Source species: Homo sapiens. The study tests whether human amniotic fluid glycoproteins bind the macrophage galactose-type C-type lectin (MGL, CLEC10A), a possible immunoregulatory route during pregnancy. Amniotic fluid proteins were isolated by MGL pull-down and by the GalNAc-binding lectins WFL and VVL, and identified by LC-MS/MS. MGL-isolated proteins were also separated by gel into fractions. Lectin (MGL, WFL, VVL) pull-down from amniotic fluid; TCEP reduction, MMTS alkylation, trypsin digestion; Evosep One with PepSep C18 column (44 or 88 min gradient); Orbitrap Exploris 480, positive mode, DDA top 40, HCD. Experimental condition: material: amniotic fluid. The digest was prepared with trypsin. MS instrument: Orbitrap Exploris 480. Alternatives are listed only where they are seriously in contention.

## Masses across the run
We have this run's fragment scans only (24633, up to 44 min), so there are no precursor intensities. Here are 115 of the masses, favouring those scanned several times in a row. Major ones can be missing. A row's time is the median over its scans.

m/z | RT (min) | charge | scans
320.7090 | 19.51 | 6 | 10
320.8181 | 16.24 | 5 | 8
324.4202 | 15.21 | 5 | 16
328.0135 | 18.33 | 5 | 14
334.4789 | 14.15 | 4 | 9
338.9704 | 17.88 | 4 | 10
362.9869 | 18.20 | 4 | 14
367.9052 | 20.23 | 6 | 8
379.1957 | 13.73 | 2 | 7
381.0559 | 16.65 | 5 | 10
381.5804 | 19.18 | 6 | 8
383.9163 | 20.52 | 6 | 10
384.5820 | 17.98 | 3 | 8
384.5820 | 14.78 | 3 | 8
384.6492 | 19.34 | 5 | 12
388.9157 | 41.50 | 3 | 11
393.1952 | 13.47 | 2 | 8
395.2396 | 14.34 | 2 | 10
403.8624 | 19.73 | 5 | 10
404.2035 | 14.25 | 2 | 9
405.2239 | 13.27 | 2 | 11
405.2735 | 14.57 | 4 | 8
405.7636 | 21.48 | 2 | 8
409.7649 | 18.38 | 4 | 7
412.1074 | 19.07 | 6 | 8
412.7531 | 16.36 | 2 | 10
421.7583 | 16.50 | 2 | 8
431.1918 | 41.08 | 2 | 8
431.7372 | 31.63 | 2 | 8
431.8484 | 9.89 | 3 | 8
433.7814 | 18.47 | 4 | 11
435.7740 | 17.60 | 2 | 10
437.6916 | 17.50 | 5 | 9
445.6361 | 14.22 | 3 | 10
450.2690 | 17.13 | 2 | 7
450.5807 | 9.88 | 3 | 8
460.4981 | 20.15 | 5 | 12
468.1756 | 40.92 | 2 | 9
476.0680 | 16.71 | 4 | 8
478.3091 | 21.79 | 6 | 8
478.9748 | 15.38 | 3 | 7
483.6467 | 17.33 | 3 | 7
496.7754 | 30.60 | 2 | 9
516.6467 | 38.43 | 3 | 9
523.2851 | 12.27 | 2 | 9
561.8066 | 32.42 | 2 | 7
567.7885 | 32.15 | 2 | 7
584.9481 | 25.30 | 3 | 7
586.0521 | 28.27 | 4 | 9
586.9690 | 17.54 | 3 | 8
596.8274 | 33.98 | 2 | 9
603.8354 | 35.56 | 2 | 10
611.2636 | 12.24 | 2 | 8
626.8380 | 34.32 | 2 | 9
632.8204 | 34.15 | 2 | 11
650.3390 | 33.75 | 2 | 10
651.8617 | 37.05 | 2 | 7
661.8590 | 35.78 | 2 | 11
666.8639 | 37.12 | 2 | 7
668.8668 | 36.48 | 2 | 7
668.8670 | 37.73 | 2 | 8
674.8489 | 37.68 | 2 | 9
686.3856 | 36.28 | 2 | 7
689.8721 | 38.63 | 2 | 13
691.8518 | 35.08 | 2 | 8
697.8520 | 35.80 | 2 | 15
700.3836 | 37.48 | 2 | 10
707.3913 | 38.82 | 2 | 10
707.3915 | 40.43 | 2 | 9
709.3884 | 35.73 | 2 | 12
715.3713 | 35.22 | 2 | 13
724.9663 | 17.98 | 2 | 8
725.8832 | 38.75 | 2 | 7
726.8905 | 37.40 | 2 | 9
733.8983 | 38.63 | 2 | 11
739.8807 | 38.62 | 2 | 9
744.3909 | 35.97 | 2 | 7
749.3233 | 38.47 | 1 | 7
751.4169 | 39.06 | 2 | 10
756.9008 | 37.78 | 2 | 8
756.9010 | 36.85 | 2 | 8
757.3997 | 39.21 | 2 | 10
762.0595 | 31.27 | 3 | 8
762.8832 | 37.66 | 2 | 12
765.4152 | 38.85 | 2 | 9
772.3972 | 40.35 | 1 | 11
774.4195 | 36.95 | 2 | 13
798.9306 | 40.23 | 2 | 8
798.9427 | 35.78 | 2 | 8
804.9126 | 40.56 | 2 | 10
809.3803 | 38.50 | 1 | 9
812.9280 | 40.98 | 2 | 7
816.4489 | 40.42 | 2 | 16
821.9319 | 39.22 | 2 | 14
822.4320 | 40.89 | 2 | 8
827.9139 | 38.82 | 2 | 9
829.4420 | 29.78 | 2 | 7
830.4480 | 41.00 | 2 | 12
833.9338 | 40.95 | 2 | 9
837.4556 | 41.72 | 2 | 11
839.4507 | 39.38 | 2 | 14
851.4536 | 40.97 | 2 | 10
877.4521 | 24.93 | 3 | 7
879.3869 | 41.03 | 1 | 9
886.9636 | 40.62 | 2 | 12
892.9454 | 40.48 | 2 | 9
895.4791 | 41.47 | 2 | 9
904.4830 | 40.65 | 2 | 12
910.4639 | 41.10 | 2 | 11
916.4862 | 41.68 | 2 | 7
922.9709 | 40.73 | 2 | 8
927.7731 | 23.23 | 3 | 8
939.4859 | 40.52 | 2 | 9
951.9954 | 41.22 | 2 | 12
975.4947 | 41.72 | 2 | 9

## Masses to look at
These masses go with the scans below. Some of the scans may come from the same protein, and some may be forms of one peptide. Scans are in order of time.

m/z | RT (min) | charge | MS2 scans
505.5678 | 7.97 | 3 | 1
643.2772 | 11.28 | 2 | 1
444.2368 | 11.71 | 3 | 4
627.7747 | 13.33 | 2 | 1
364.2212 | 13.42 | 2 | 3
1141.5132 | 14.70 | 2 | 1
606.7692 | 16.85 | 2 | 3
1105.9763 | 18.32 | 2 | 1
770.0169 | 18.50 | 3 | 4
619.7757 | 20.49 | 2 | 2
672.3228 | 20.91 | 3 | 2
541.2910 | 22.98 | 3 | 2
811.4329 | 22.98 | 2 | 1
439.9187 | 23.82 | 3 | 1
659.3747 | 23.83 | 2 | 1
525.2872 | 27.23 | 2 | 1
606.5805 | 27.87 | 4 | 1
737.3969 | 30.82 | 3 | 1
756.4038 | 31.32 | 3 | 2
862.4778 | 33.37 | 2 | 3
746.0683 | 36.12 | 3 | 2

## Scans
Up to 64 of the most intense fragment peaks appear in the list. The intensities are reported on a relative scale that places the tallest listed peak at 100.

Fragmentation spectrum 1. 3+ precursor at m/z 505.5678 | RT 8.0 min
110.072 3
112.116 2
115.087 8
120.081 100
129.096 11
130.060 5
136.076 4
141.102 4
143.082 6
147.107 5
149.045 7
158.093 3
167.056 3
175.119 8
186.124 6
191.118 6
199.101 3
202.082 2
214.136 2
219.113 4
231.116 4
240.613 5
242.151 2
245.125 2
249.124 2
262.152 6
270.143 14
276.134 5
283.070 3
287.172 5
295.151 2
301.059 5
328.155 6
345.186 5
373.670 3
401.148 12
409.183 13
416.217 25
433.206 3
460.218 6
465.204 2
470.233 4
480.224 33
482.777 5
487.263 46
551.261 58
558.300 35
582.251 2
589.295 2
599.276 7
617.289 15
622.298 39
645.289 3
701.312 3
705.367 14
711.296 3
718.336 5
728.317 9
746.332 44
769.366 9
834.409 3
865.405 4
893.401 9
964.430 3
Peak labels: 175.119 y1 | 262.152 y2 | 409.183 y3 | 480.224 y4 | 240.613 y4++ | 551.261 y5 | 276.134 y5++ | 622.298 y6 | 769.366 y7 | 287.172 b2 | 617.289 b5 | 746.332 b6 | 373.670 b6++ | 893.401 b7 | 964.430 b8 | 158.093 y1-NH3 | 245.125 y2-NH3 | 345.186 y3-CH4SO | 487.263 y5-CH4SO | 558.300 y6-CH4SO | 705.367 y7-CH4SO | 834.409 y8-CH4SO | 270.143 b2-NH3 | 470.233 b4-H2O | 599.276 b5-H2O | 728.317 b6-H2O | 589.295 a5 | 718.336 a6 | 865.405 a7 | 115.087 int AA-CO | 143.082 int AA | 191.118 int FA-CO | 202.082 int NS | 219.113 int FA | 120.081 imm F
Possible identities:
  TK[Carbamidomethyl]NSEEFAAAM[Oxidation]SR | tentative
  [Carbamidomethyl]-TKNSEEFAAAM[Oxidation]SR | speculative
The doubt is over which residue is modified.
From: Apolipoprotein B-100 (APOB, P04114), if the peptide is right

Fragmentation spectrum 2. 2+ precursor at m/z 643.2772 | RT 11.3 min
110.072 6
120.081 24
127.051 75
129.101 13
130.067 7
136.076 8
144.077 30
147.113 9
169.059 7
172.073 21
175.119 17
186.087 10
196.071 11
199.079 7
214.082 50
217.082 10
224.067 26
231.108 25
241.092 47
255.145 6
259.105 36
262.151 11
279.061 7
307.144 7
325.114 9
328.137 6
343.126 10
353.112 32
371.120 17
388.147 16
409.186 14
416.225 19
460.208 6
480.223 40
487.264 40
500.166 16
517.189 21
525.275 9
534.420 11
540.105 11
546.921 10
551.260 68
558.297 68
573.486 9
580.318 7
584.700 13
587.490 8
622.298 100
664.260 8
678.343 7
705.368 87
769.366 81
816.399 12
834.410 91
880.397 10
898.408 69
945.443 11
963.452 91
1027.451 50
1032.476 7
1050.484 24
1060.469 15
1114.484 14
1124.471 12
Peak labels: 175.119 y1 | 262.151 y2 | 409.186 y3 | 480.223 y4 | 551.260 y5 | 622.298 y6 | 769.366 y7 | 898.408 y8 | 1027.451 y9 | 1114.484 y10 | 172.073 b1 | 259.105 b2 | 388.147 b3 | 517.189 b4 | 664.260 b5 | 416.225 y4-CH4SO | 487.264 y5-CH4SO | 558.297 y6-CH4SO | 705.368 y7-CH4SO | 834.410 y8-CH4SO | 880.397 y8-H2O | 963.452 y9-CH4SO | 1050.484 y10-CH4SO | 241.092 b2-H2O | 371.120 b3-NH3 | 500.166 b4-NH3 | 144.077 a1 | 231.108 a2 | 217.082 int SE | 120.081 imm F
Possible identities:
  [Carbamidomethyl]-NSEEFAAAM[Oxidation]SR | good
From: Apolipoprotein B-100 (APOB, P04114)

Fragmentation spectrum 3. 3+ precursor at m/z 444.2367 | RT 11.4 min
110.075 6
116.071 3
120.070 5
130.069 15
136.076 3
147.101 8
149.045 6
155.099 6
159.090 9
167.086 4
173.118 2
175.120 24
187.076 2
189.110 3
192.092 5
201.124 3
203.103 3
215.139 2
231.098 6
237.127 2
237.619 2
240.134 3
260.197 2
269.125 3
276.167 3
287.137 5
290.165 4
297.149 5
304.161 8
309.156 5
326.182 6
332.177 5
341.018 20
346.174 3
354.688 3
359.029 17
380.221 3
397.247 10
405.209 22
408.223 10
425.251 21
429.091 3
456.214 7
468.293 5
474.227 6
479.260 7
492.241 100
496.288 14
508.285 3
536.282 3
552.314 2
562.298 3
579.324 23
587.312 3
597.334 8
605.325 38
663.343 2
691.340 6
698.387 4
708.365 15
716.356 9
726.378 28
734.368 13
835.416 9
Peak labels: 175.120 y1 | 304.161 y2 | 405.209 y3 | 492.241 y4 | 605.325 y5 | 734.368 y6 | 835.416 y7 | 326.182 b3 | 425.251 b4 | 496.288 b5 | 597.334 b6 | 726.378 b7 | 287.137 y2-NH3 | 474.227 y4-H2O | 237.619 y4-H2O++ | 587.312 y5-H2O | 716.356 y6-H2O | 309.156 b3-NH3 | 408.223 b4-NH3 | 479.260 b5-NH3 | 240.134 b5-NH3++ | 579.324 b6-H2O | 290.165 b6-H2O++ | 708.365 b7-H2O | 354.688 b7-H2O++ | 468.293 a5 | 698.387 a7 | 201.124 int IS | 203.103 int TE-CO | 231.098 int TE
Possible identities:
  [Delta:H(2)C(2)]-KGNVATEISTER | good
From: Apolipoprotein B-100 (APOB, P04114)

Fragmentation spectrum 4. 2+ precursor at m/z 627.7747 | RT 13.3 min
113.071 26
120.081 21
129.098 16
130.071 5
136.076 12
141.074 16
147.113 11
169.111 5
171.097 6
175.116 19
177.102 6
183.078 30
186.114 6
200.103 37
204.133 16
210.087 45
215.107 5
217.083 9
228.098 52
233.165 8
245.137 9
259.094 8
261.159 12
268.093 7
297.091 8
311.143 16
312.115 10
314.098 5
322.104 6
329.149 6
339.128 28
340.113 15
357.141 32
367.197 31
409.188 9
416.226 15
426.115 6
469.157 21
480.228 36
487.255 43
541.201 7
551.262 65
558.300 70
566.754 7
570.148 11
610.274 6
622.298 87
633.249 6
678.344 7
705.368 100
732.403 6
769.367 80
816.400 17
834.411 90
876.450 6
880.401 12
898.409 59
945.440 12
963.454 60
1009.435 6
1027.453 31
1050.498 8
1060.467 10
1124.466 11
Relative to scan 2, the neutral mass is about 31.00 Da lighter. Shared peaks include scan 2's y3, y4, y5, y6, y7, y8 and y9. Moved by the same mass: scan 2's b2 to 228.098, b3 to 357.141, b5 to 633.249.
Peak labels: 409.188 y3 | 480.228 y4 | 551.262 y5 | 622.298 y6 | 769.367 y7 | 898.409 y8 | 1027.453 y9 | 228.098 b2 | 357.141 b3 | 633.249 b5 | 416.226 y4-CH4SO | 558.300 y6-CH4SO | 705.368 y7-CH4SO | 834.411 y8-CH4SO | 880.401 y8-H2O | 963.454 y9-CH4SO | 1009.435 y9-H2O | 210.087 b2-H2O | 339.128 b3-H2O | 340.113 b3-NH3 | 469.157 b4-NH3 | 113.071 a1 | 200.103 a2 | 329.149 a3 | 217.083 int SE | 259.094 int EE | 120.081 imm F
Possible identities:
  [Delta:H(2)C(2)]-NSEEFAAAM[Oxidation]SR | fair
From: Apolipoprotein B-100 (APOB, P04114), if the peptide is right

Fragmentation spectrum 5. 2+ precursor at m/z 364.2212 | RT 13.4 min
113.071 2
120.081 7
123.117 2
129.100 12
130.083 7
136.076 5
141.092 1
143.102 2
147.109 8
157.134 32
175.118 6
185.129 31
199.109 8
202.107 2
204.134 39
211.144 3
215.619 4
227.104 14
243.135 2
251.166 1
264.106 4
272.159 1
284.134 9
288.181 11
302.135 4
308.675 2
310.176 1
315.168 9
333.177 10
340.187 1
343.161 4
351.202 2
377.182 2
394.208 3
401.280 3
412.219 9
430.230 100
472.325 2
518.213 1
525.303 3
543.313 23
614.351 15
Peak labels: 204.134 y2 | 333.177 y3 | 430.230 y4 | 215.619 y4++ | 543.313 y5 | 272.159 y5++ | 614.351 y6 | 185.129 b2 | 315.168 y3-H2O | 412.219 y4-H2O | 525.303 y5-H2O | 157.134 a2 | 199.109 int PE-CO | 211.144 int IP | 227.104 int PE | 340.187 int IPE
Possible identities:
  LAIPEGK | firm
From: Apolipoprotein B-100 (APOB, P04114)

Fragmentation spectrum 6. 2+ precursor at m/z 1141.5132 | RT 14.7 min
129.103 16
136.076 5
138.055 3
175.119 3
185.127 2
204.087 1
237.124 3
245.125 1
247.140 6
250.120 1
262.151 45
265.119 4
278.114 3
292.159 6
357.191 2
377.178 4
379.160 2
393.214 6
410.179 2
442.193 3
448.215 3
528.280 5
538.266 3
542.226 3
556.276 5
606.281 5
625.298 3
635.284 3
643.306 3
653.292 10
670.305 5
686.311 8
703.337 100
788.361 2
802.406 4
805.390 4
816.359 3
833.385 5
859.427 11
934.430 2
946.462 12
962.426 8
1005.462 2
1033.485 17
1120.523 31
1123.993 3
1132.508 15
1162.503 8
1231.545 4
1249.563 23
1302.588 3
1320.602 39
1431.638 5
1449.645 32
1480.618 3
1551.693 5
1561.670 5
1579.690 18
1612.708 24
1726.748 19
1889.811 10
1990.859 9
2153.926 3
Peak labels: 175.119 y1 | 262.151 y2 | 377.178 y3 | 448.215 y4 | 606.281 y6 | 703.337 y7 | 802.406 y8 | 859.427 y9 | 946.462 y10 | 1033.485 y11 | 1120.523 y12 | 1249.563 y13 | 1320.602 y14 | 1449.645 y15 | 1612.708 y16 | 1726.748 y17 | 1889.811 y18 | 1990.859 y19 | 2153.926 y20 | 393.214 b3 | 556.276 b4 | 833.385 b6 | 962.426 b7 | 1162.503 b9 | 1480.618 b13 | 1579.690 b14 | 245.125 y2-NH3 | 686.311 y7-NH3 | 1302.588 y14-H2O | 1431.638 y15-H2O | 538.266 b4-H2O | 653.292 b5-NH3 | 816.359 b6-NH3 | 1561.670 b14-H2O | 528.280 a4 | 805.390 a6 | 934.430 a7 | 1551.693 a14 | 1132.508 precursor-H2O++ | 237.124 int YT-CO | 250.120 int YN-CO | 265.119 int YT | 278.114 int YN | 379.160 int TYN | 442.193 int PGTAD | 542.226 int YTYN | 136.076 imm Y
Possible identities:
  KYTYNYEAESSSGVPGTADSR | firm
From: Apolipoprotein B-100 (APOB, P04114)

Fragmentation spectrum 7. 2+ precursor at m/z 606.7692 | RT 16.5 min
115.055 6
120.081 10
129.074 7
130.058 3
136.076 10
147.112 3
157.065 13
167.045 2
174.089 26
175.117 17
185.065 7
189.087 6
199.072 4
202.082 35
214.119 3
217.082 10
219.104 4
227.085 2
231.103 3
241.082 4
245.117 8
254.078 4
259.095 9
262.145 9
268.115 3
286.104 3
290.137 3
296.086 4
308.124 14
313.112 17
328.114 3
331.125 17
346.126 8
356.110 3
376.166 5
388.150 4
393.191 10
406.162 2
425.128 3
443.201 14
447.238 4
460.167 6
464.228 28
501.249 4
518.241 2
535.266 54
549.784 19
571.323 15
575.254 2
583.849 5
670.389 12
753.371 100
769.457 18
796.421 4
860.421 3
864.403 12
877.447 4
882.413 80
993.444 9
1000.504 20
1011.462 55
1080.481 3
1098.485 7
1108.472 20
Peak labels: 175.117 y1 | 393.191 y3 | 464.228 y4 | 535.266 y5 | 753.371 y7 | 882.413 y8 | 1011.462 y9 | 1098.485 y10 | 202.082 b2 | 331.125 b3 | 460.167 b4 | 376.166 y3-NH3 | 518.241 y5-NH3 | 864.403 y8-H2O | 993.444 y9-H2O | 1080.481 y10-H2O | 313.112 b3-H2O | 174.089 a2 | 189.087 int SE-CO | 199.072 int SE-H2O | 214.119 int AAA | 217.082 int SE | 241.082 int EE-H2O | 259.095 int EE | 328.114 int SEE-H2O | 346.126 int SEE | 388.150 int EEF-H2O | 406.162 int EEF | 120.081 imm F
Possible identities:
  NSEEFAAAMSR | firm
From: Apolipoprotein B-100 (APOB, P04114)

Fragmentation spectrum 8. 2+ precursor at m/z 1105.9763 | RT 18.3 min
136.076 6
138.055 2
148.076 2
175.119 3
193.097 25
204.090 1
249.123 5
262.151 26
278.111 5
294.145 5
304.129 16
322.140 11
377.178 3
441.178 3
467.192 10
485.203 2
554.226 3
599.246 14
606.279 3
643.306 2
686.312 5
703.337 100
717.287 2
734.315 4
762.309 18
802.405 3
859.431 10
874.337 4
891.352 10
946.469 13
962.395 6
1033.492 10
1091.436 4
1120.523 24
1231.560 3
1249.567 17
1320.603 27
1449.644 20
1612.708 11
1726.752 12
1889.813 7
Against scan 6, this peptide measures about 71.07 Da lighter. Shared peaks include scan 6's y11, y12, y13, y14, y15, y16, y17 and y18. Moved by the same mass: that scan's b3 to 322.140 (b2 here), b4 to 485.203 (b3 here), b6 to 762.309 (b5 here), b7 to 891.352 (b6 here), b9 to 1091.436 (b8 here).
Peak labels: 175.119 y1 | 262.151 y2 | 377.178 y3 | 606.279 y6 | 703.337 y7 | 802.405 y8 | 859.431 y9 | 1033.492 y11 | 1120.523 y12 | 1249.567 y13 | 1320.603 y14 | 1449.644 y15 | 1612.708 y16 | 1726.752 y17 | 1889.813 y18 | 322.140 b2 | 485.203 b3 | 599.246 b4 | 762.309 b5 | 891.352 b6 | 962.395 b7 | 1091.436 b8 | 686.312 y7-NH3 | 1231.560 y13-H2O | 304.129 b2-H2O | 467.192 b3-H2O | 193.097 a1 | 294.145 a2 | 734.315 a5 | 278.111 int YN | 441.178 int YNY | 136.076 imm Y
Possible identities:
  [Carbamidomethyl]-YTYNYEAESSSGVPGTADSR | fair
From: Apolipoprotein B-100 (APOB, P04114), if the peptide is right

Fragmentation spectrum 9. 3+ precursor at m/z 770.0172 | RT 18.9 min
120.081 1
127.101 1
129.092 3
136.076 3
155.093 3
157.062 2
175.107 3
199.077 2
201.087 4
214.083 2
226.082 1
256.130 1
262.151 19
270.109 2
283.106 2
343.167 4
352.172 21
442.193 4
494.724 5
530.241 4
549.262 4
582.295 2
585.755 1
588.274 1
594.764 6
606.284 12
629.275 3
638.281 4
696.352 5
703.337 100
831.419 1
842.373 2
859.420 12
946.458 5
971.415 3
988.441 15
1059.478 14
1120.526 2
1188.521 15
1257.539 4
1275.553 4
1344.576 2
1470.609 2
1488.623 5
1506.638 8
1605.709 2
Relative to scan 6, this peptide measures about 26.02 Da heavier. The peaks in common include scan 6's y2, y6, y7, y9, y10 and y12. Moved by the same mass: that scan's b4 to 582.295, b7 to 988.441, b9 to 1188.521, b13 to 1506.638, b14 to 1605.709.
Peak labels: 262.151 y2 | 549.262 y5 | 606.284 y6 | 703.337 y7 | 352.172 y7++ | 859.420 y9 | 946.458 y10 | 1120.526 y12 | 582.295 b4 | 988.441 b7 | 494.724 b7++ | 1059.478 b8 | 530.241 b8++ | 1188.521 b9 | 594.764 b9++ | 1275.553 b10 | 638.281 b10++ | 1506.638 b13 | 1605.709 b14 | 588.274 y6-H2O | 343.167 y7-H2O++ | 842.373 b6-NH3 | 971.415 b7-NH3 | 585.755 b9-H2O++ | 1257.539 b10-H2O | 629.275 b10-H2O++ | 1344.576 b11-H2O | 1488.623 b13-H2O | 201.087 int EA | 256.130 int PGT | 442.193 int PGTAD | 136.076 imm Y
Possible identities:
  [Delta:H(2)C(2)]-KYTYNYEAESSSGVPGTADSR | tentative
From: Apolipoprotein B-100 (APOB, P04114), if the peptide is right

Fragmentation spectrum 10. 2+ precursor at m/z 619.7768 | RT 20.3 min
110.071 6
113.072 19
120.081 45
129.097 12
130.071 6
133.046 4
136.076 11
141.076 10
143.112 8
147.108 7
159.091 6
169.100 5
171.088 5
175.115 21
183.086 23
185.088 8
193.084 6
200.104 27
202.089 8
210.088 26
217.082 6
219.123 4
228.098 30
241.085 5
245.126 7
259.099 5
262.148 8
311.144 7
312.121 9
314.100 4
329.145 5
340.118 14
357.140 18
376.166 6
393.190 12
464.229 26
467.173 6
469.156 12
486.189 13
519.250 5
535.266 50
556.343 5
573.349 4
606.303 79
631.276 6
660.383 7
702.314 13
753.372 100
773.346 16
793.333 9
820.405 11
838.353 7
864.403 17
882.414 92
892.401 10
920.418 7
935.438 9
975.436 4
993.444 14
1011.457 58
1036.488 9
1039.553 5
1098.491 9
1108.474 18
Compared with scan 7, the neutral mass is about 26.02 Da heavier. Recurring here: that scan's y3, y4, y5, y7, y8, y9 and y10. Shifted by that mass: that scan's b2 to 228.098, b3 to 357.140.
Peak labels: 262.148 y2 | 393.190 y3 | 464.229 y4 | 535.266 y5 | 606.303 y6 | 753.372 y7 | 882.414 y8 | 1011.457 y9 | 1098.491 y10 | 228.098 b2 | 357.140 b3 | 245.126 y2-NH3 | 376.166 y3-NH3 | 864.403 y8-H2O | 993.444 y9-H2O | 210.088 b2-H2O | 340.118 b3-NH3 | 469.156 b4-NH3 | 113.072 a1 | 200.104 a2 | 329.145 a3 | 217.082 int SE | 120.081 imm F
Possible identities:
  [Delta:H(2)C(2)]-NSEEFAAAMSR | good
From: Apolipoprotein B-100 (APOB, P04114)

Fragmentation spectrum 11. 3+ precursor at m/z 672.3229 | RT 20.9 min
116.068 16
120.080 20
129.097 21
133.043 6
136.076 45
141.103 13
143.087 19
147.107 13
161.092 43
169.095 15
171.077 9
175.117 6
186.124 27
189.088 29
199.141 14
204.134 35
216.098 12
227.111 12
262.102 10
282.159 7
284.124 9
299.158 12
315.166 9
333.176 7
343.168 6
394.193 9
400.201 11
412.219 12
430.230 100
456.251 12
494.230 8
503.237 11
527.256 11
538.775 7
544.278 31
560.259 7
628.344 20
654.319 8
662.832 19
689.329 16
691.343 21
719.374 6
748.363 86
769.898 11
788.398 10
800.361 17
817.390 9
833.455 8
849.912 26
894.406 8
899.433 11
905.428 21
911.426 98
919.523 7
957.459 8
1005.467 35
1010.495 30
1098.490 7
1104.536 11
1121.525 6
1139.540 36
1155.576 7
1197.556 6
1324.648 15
Peak labels: 204.134 y2 | 333.176 y3 | 430.230 y4 | 544.278 y5 | 691.343 y6 | 748.363 y7 | 911.426 y8 | 1010.495 y9 | 1139.540 y10 | 1324.648 y11 | 662.832 y11++ | 719.374 y12++ | 769.898 y13++ | 849.912 y14++ | 957.459 y16++ | 189.088 b2 | 1005.467 b8 | 503.237 b8++ | 1104.536 b9 | 186.124 y2-H2O | 315.166 y3-H2O | 412.219 y4-H2O | 894.406 y8-NH3 | 1121.525 y10-H2O | 654.319 y11-NH3++ | 905.428 y15-NH3++ | 171.077 b2-H2O | 494.230 b8-H2O++ | 161.092 a2 | 216.098 int SQ | 284.124 int PEG | 120.080 imm F | 133.043 imm C(cam) | 136.076 imm Y
Possible identities:
  TSQC[Carbamidomethyl]TLK[Carbamidomethyl]EVYGFNPEGK | good
From: Apolipoprotein B-100 (APOB, P04114)

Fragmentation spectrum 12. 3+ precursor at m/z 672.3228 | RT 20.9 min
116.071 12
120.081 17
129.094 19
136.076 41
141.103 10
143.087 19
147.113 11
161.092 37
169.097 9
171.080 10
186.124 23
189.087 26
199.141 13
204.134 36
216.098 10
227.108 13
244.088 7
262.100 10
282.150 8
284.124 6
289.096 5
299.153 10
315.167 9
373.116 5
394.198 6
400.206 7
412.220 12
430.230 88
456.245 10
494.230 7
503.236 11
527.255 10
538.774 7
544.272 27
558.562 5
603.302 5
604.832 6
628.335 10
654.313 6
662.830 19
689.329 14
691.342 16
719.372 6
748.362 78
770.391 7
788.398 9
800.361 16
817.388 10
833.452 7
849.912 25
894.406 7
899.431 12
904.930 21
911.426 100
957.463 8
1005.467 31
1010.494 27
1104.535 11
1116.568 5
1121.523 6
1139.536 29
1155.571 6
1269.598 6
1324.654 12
The same precursor as scan 11 and at about the same time. Shared peaks include that scan's y8, y9, y10, y11, y11++, y12++, y14++ and y16++.
Peak labels: 147.113 y1 | 204.134 y2 | 430.230 y4 | 544.272 y5 | 691.342 y6 | 748.362 y7 | 911.426 y8 | 1010.494 y9 | 1139.536 y10 | 1324.654 y11 | 662.830 y11++ | 719.372 y12++ | 849.912 y14++ | 957.463 y16++ | 189.087 b2 | 1005.467 b8 | 503.236 b8++ | 1104.535 b9 | 186.124 y2-H2O | 315.167 y3-H2O | 412.220 y4-H2O | 894.406 y8-NH3 | 1121.523 y10-H2O | 904.930 y15-H2O++ | 494.230 b8-H2O++ | 161.092 a2 | 216.098 int SQ | 284.124 int PEG | 289.096 int QC[Carbamidomethyl] | 120.081 imm F | 136.076 imm Y
Possible identities:
  TSQC[Carbamidomethyl]TLK[Carbamidomethyl]EVYGFNPEGK | good
From: Apolipoprotein B-100 (APOB, P04114)

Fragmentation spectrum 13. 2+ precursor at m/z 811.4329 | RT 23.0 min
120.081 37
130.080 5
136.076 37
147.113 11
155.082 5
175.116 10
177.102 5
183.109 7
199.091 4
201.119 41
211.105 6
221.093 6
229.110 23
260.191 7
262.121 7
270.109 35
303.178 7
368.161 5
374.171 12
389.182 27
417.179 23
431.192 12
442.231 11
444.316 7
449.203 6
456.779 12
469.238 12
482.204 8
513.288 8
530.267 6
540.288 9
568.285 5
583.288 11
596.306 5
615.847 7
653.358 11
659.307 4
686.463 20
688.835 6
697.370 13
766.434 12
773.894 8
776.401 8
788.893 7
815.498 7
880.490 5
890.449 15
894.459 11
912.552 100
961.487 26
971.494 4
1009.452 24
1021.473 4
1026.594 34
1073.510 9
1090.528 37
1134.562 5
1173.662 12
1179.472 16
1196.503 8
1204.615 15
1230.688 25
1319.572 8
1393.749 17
Peak labels: 147.113 y1 | 444.316 y4 | 686.463 y6 | 815.498 y7 | 912.552 y8 | 456.779 y8++ | 1026.594 y9 | 1173.662 y10 | 1230.688 y11 | 615.847 y11++ | 1393.749 y12 | 449.203 b4 | 211.105 b2-H2O | 374.171 b3-H2O | 431.192 b4-H2O | 221.093 int YG | 262.121 int FN | 368.161 int YGF | 469.238 int PEGK[Carbamidomethyl] | 482.204 int YGFN | 653.358 int PEGK[Carbamidomethyl]AL | 120.081 imm F | 136.076 imm Y
Possible identities:
  EVYGFNPEGK[Carbamidomethyl]ALLK | fair
From: Apolipoprotein B-100 (APOB, P04114), if the peptide is right

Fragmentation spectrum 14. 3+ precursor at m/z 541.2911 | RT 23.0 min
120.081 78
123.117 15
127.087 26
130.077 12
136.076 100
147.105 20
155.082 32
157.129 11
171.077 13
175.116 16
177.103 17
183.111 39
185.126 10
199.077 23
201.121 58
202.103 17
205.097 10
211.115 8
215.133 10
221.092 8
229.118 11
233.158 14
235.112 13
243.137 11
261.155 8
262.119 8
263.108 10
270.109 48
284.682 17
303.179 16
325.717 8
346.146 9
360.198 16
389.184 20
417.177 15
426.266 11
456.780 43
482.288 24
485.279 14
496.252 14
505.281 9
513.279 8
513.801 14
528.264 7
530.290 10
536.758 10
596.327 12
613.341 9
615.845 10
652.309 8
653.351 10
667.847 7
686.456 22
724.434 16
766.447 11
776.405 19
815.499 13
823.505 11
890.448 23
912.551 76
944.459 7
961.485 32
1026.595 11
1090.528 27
Peak labels: 686.456 y6 | 815.499 y7 | 912.551 y8 | 456.780 y8++ | 1026.595 y9 | 513.801 y9++ | 615.845 y11++ | 229.118 b2 | 201.121 a2 | 120.081 imm F | 136.076 imm Y
Possible identities:
  EVYGFNPEGKALLK[Carbamidomethyl] | speculative
  EVYGFNPEGK[Carbamidomethyl]ALLK | speculative
The doubt is over which residue is modified.
From: Apolipoprotein B-100 (APOB, P04114), if the peptide is right

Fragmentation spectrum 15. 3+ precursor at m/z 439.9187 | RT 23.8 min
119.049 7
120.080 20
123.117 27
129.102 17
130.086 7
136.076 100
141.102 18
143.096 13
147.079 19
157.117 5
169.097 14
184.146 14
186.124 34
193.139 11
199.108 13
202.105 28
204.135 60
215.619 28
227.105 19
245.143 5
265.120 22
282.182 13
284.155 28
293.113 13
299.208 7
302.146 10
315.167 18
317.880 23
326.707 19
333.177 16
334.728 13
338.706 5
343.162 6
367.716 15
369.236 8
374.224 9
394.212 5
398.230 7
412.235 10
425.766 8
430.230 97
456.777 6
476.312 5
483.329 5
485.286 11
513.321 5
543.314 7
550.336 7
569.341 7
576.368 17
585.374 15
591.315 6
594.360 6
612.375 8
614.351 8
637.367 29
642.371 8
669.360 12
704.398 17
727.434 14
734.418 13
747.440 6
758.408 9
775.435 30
Relative to scan 5, the neutral mass is about 590.31 Da heavier. The peaks in common include that scan's y2, y3, y4, y4++, y5 and y6. Shifted by that mass: that scan's b2 to 775.435 (b6 here).
Peak labels: 204.135 y2 | 333.177 y3 | 430.230 y4 | 215.619 y4++ | 543.314 y5 | 614.351 y6 | 727.434 y7 | 456.777 y8++ | 513.321 y9++ | 293.113 b2 | 591.315 b4 | 704.398 b5 | 775.435 b6 | 129.102 y1-H2O | 130.086 y1-NH3 | 186.124 y2-H2O | 315.167 y3-H2O | 758.408 b6-NH3 | 265.120 a2 | 747.440 a6 | 282.182 int AIP | 299.208 int LK[Carbamidomethyl] | 483.329 int LK[Carbamidomethyl]LA | 136.076 imm Y
Possible identities:
  YELK[Carbamidomethyl]LAIPEGK | good
From: Apolipoprotein B-100 (APOB, P04114)

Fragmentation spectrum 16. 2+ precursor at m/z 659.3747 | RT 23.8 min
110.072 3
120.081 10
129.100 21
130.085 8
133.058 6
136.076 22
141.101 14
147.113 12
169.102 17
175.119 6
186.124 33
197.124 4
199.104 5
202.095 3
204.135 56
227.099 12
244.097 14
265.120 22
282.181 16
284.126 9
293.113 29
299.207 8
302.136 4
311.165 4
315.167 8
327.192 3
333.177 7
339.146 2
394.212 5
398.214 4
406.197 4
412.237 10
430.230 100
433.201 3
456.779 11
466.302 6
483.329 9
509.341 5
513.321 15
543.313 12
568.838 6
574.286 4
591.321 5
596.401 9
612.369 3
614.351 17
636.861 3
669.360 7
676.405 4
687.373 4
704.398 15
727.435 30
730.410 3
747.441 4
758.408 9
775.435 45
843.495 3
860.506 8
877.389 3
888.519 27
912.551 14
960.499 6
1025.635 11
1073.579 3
Same neutral mass as scan 15, at another charge and at about the same time. Recurring here: scan 15's y2, y3, y4, y5, y6, y7, y8++ and y9++.
Peak labels: 147.113 y1 | 204.135 y2 | 333.177 y3 | 430.230 y4 | 543.313 y5 | 614.351 y6 | 727.435 y7 | 912.551 y8 | 456.779 y8++ | 1025.635 y9 | 513.321 y9++ | 293.113 b2 | 406.197 b3 | 704.398 b5 | 775.435 b6 | 888.519 b7 | 130.085 y1-NH3 | 186.124 y2-H2O | 315.167 y3-H2O | 568.838 y10-H2O++ | 574.286 b4-NH3 | 687.373 b5-NH3 | 758.408 b6-NH3 | 265.120 a2 | 676.405 a5 | 747.441 a6 | 282.181 int AIP | 284.126 int PEG | 299.207 int LK[Carbamidomethyl] | 483.329 int LK[Carbamidomethyl]LA | 136.076 imm Y
Possible identities:
  YELK[Carbamidomethyl]LAIPEGK | good
From: Apolipoprotein B-100 (APOB, P04114)

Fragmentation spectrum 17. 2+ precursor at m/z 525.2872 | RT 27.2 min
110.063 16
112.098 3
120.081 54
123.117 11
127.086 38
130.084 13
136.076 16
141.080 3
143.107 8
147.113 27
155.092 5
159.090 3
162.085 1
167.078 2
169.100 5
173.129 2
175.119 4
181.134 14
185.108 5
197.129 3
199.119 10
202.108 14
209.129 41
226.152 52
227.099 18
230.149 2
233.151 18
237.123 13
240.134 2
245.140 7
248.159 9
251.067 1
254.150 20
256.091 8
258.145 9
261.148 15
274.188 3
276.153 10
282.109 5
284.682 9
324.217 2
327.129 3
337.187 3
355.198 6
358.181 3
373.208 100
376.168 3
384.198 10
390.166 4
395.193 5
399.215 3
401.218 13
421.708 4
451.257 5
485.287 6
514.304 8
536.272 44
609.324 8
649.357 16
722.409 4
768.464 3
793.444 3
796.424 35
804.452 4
Peak labels: 147.113 y1 | 276.153 y2 | 373.208 y3 | 536.272 y4 | 649.357 y5 | 796.424 y6 | 254.150 b2 | 401.218 b3 | 514.304 b4 | 258.145 y2-H2O | 355.198 y3-H2O | 237.123 b2-NH3 | 127.086 a1 | 226.152 a2 | 390.166 int YPE | 120.081 imm F | 136.076 imm Y
Possible identities:
  [Delta:H(2)C(2)]-QVFLYPEK | good
From: Apolipoprotein B-100 (APOB, P04114)

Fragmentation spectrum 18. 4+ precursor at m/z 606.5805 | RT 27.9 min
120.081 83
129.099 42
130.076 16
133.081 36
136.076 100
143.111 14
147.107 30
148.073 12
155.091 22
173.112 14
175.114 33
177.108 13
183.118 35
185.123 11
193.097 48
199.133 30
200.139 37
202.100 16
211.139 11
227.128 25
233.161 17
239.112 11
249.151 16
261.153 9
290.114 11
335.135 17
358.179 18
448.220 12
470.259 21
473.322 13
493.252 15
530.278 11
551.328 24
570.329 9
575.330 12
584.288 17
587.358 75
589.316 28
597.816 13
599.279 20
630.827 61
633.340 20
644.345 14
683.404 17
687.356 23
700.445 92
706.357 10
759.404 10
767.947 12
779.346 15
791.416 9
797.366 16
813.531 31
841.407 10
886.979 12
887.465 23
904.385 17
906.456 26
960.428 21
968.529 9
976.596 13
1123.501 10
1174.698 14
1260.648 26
Peak labels: 473.322 y3 | 587.358 y4 | 700.445 y5 | 813.531 y6 | 976.596 y7 | 1174.698 y9 | 886.979 y14++ | 968.529 y15++ | 570.329 y4-NH3 | 358.179 b3-NH3 | 633.340 b5-H2O | 797.366 b13-NH3++ | 200.139 a2 | 120.081 imm F | 136.076 imm Y
Possible identities:
  QVFLYPEKDEPTYILNIK[Carbamidomethyl]R | tentative
From: Apolipoprotein B-100 (APOB, P04114), if the peptide is right

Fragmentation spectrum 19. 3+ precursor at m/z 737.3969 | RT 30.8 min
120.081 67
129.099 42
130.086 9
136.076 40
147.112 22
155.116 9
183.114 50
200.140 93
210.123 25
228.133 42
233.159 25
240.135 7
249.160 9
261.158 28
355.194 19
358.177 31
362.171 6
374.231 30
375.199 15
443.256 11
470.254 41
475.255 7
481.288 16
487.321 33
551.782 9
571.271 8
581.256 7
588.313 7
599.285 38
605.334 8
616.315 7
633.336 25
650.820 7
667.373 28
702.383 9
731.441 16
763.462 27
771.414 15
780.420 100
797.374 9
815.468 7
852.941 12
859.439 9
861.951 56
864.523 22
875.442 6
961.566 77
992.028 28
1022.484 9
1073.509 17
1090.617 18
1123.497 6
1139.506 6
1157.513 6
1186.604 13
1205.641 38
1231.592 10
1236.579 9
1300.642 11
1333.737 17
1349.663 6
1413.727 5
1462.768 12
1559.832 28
Peak labels: 147.112 y1 | 487.321 y4 | 763.462 y6 | 864.523 y7 | 961.566 y8 | 481.288 y8++ | 1090.617 y9 | 1205.641 y10 | 1333.737 y11 | 667.373 y11++ | 1462.768 y12 | 1559.832 y13 | 780.420 y13++ | 861.951 y14++ | 992.028 y16++ | 228.133 b2 | 375.199 b3 | 130.086 y1-NH3 | 771.414 y13-H2O++ | 852.941 y14-H2O++ | 210.123 b2-H2O | 358.177 b3-NH3 | 633.336 b5-H2O | 859.439 b7-H2O | 551.782 b9-H2O++ | 1231.592 b10-H2O | 616.315 b10-H2O++ | 797.374 b13-NH3++ | 200.140 a2 | 261.158 int FL | 355.194 int PEK | 362.171 int PTY | 475.255 int PTYI | 702.383 int PTYILN | 120.081 imm F | 136.076 imm Y
Possible identities:
  QVFLYPEKDEPTYILNIK | firm
From: Apolipoprotein B-100 (APOB, P04114)

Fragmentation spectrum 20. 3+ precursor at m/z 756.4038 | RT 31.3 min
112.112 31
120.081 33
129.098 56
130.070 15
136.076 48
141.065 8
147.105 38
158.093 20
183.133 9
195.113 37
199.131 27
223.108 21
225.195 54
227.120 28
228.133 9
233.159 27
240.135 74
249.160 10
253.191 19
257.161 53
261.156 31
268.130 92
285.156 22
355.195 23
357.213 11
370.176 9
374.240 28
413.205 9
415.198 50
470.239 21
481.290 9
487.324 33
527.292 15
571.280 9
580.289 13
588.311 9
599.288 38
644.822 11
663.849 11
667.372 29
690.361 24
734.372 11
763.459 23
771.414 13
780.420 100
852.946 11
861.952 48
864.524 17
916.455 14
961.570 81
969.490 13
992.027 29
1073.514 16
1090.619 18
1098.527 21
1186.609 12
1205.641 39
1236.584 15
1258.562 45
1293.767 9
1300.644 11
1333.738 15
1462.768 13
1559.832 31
Peak labels: none made
Possible identities: unknown

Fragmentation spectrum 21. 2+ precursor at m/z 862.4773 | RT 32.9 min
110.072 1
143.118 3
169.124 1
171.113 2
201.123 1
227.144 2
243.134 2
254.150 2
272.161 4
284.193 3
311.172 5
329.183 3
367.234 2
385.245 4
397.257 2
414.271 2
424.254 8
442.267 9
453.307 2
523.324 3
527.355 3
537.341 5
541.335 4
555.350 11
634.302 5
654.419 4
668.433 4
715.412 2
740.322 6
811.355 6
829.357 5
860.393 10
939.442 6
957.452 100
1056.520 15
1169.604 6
Peak labels: 634.302 y5 | 860.393 y7 | 957.452 y8 | 1056.520 y9 | 1169.604 y10 | 171.113 b2 | 284.193 b3 | 442.267 b5 | 555.350 b6 | 668.433 b7 | 201.123 y2-NH3 | 329.183 y3-H2O | 939.442 y8-H2O | 424.254 b5-H2O | 537.341 b6-H2O | 143.118 a2 | 414.271 a5 | 527.355 a6 | 254.150 int ISA-H2O | 272.161 int ISA | 385.245 int IISA
Possible identities:
  GIISALLVPPETE[Carbamidomethyl]EAK | tentative
  GIISALLVPPETEE[Carbamidomethyl]AK | speculative
The doubt is over which residue is modified.
From: Apolipoprotein B-100 (APOB, P04114), if the peptide is right

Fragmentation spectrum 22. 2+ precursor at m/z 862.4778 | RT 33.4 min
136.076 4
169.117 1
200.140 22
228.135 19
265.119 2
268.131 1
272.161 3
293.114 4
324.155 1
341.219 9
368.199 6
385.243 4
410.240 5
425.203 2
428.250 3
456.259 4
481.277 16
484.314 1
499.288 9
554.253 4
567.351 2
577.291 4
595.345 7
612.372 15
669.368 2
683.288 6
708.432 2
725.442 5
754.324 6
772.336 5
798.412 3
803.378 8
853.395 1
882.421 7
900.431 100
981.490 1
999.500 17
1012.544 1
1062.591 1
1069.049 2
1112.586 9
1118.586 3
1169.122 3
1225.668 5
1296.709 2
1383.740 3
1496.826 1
Peak labels: 803.378 y7 | 900.431 y8 | 999.500 y9 | 1112.586 y10 | 1225.668 y11 | 1296.709 y12 | 1383.740 y13 | 1496.826 y14 | 228.135 b2 | 341.219 b3 | 428.250 b4 | 499.288 b5 | 612.372 b6 | 882.421 y8-H2O | 981.490 y9-H2O | 410.240 b4-H2O | 481.277 b5-H2O | 200.140 a2 | 272.161 int ISA | 324.155 int PPE | 385.243 int IISA | 425.203 int PPET | 683.288 int PPETEE
Possible identities:
  [Carbamidomethyl]-GIISALLVPPETEEAK | fair
From: Apolipoprotein B-100 (APOB, P04114), if the peptide is right

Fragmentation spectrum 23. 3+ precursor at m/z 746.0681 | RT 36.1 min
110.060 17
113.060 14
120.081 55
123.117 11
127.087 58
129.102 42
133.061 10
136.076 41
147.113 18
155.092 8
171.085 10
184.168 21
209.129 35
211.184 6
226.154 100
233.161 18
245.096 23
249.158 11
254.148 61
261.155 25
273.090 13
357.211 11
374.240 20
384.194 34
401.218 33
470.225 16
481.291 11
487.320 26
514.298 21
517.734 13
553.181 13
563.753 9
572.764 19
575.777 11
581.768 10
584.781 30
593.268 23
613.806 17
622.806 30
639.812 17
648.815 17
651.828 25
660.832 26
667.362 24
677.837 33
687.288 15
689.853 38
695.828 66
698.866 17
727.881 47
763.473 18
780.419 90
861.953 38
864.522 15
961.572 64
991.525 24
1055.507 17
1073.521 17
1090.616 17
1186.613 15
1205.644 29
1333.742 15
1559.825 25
Compared with scan 19, the neutral mass is about 26.01 Da heavier. Recurring here: that scan's y8, y8++, y9, y10, y11, y13, y13++ and y14++. Shifted by that mass: scan 19's b2 to 254.148, b3 to 401.218.
Peak labels: 147.113 y1 | 374.240 y3 | 487.320 y4 | 763.473 y6 | 864.522 y7 | 961.572 y8 | 481.291 y8++ | 1090.616 y9 | 1205.644 y10 | 1333.742 y11 | 1559.825 y13 | 780.419 y13++ | 861.953 y14++ | 254.148 b2 | 401.218 b3 | 514.298 b4 | 129.102 y1-H2O | 357.211 y3-NH3 | 384.194 b3-NH3 | 677.837 b11-H2O++ | 127.087 a1 | 226.154 a2 | 470.225 int PEKD | 120.081 imm F | 136.076 imm Y
Possible identities:
  [Delta:H(2)C(2)]-QVFLYPEKDEPTYILNIK | good
From: Apolipoprotein B-100 (APOB, P04114)

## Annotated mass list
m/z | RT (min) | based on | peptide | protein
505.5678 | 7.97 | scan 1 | TK[Carbamidomethyl]NSEEFAAAM[Oxidation]SR (uncertain) | APOB, if the peptide is right
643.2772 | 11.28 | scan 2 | [Carbamidomethyl]-NSEEFAAAM[Oxidation]SR | APOB
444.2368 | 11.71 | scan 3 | [Delta:H(2)C(2)]-KGNVATEISTER | APOB
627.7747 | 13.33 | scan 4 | [Delta:H(2)C(2)]-NSEEFAAAM[Oxidation]SR (uncertain) | APOB, if the peptide is right
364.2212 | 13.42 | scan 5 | LAIPEGK | APOB
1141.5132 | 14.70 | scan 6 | KYTYNYEAESSSGVPGTADSR | APOB
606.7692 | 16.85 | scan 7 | NSEEFAAAMSR | APOB
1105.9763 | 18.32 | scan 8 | [Carbamidomethyl]-YTYNYEAESSSGVPGTADSR (uncertain) | APOB, if the peptide is right
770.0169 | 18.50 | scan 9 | [Delta:H(2)C(2)]-KYTYNYEAESSSGVPGTADSR (uncertain) | APOB, if the peptide is right
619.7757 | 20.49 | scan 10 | [Delta:H(2)C(2)]-NSEEFAAAMSR | APOB
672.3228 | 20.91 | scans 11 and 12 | TSQC[Carbamidomethyl]TLK[Carbamidomethyl]EVYGFNPEGK | APOB
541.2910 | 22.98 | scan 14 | EVYGFNPEGKALLK[Carbamidomethyl] (only a guess) | APOB, if the peptide is right
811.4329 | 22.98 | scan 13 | EVYGFNPEGK[Carbamidomethyl]ALLK (uncertain) | APOB, if the peptide is right
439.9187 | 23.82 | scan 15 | YELK[Carbamidomethyl]LAIPEGK | APOB
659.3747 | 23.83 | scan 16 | YELK[Carbamidomethyl]LAIPEGK | APOB
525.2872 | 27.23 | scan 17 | [Delta:H(2)C(2)]-QVFLYPEK | APOB
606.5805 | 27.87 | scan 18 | QVFLYPEKDEPTYILNIK[Carbamidomethyl]R (only a guess) | APOB, if the peptide is right
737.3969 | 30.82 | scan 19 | QVFLYPEKDEPTYILNIK | APOB
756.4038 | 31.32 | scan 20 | unlabelled | -
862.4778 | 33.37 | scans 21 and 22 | [Carbamidomethyl]-GIISALLVPPETEEAK (uncertain) | APOB, if the peptide is right
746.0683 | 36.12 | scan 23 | [Delta:H(2)C(2)]-QVFLYPEKDEPTYILNIK | APOB

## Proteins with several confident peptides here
- Scans 2, 3, 5, 6, 7, 10, 11, 12, 15, 16, 17, 19 and 23: 8 peptides of Apolipoprotein B-100 (APOB, P04114). These scans cover residues 51-71, 94-110, 118-157 and 196-207 of its 4563 residues. Scans 1, 4, 8, 9, 13, 14, 18, 21 and 22 may belong here too.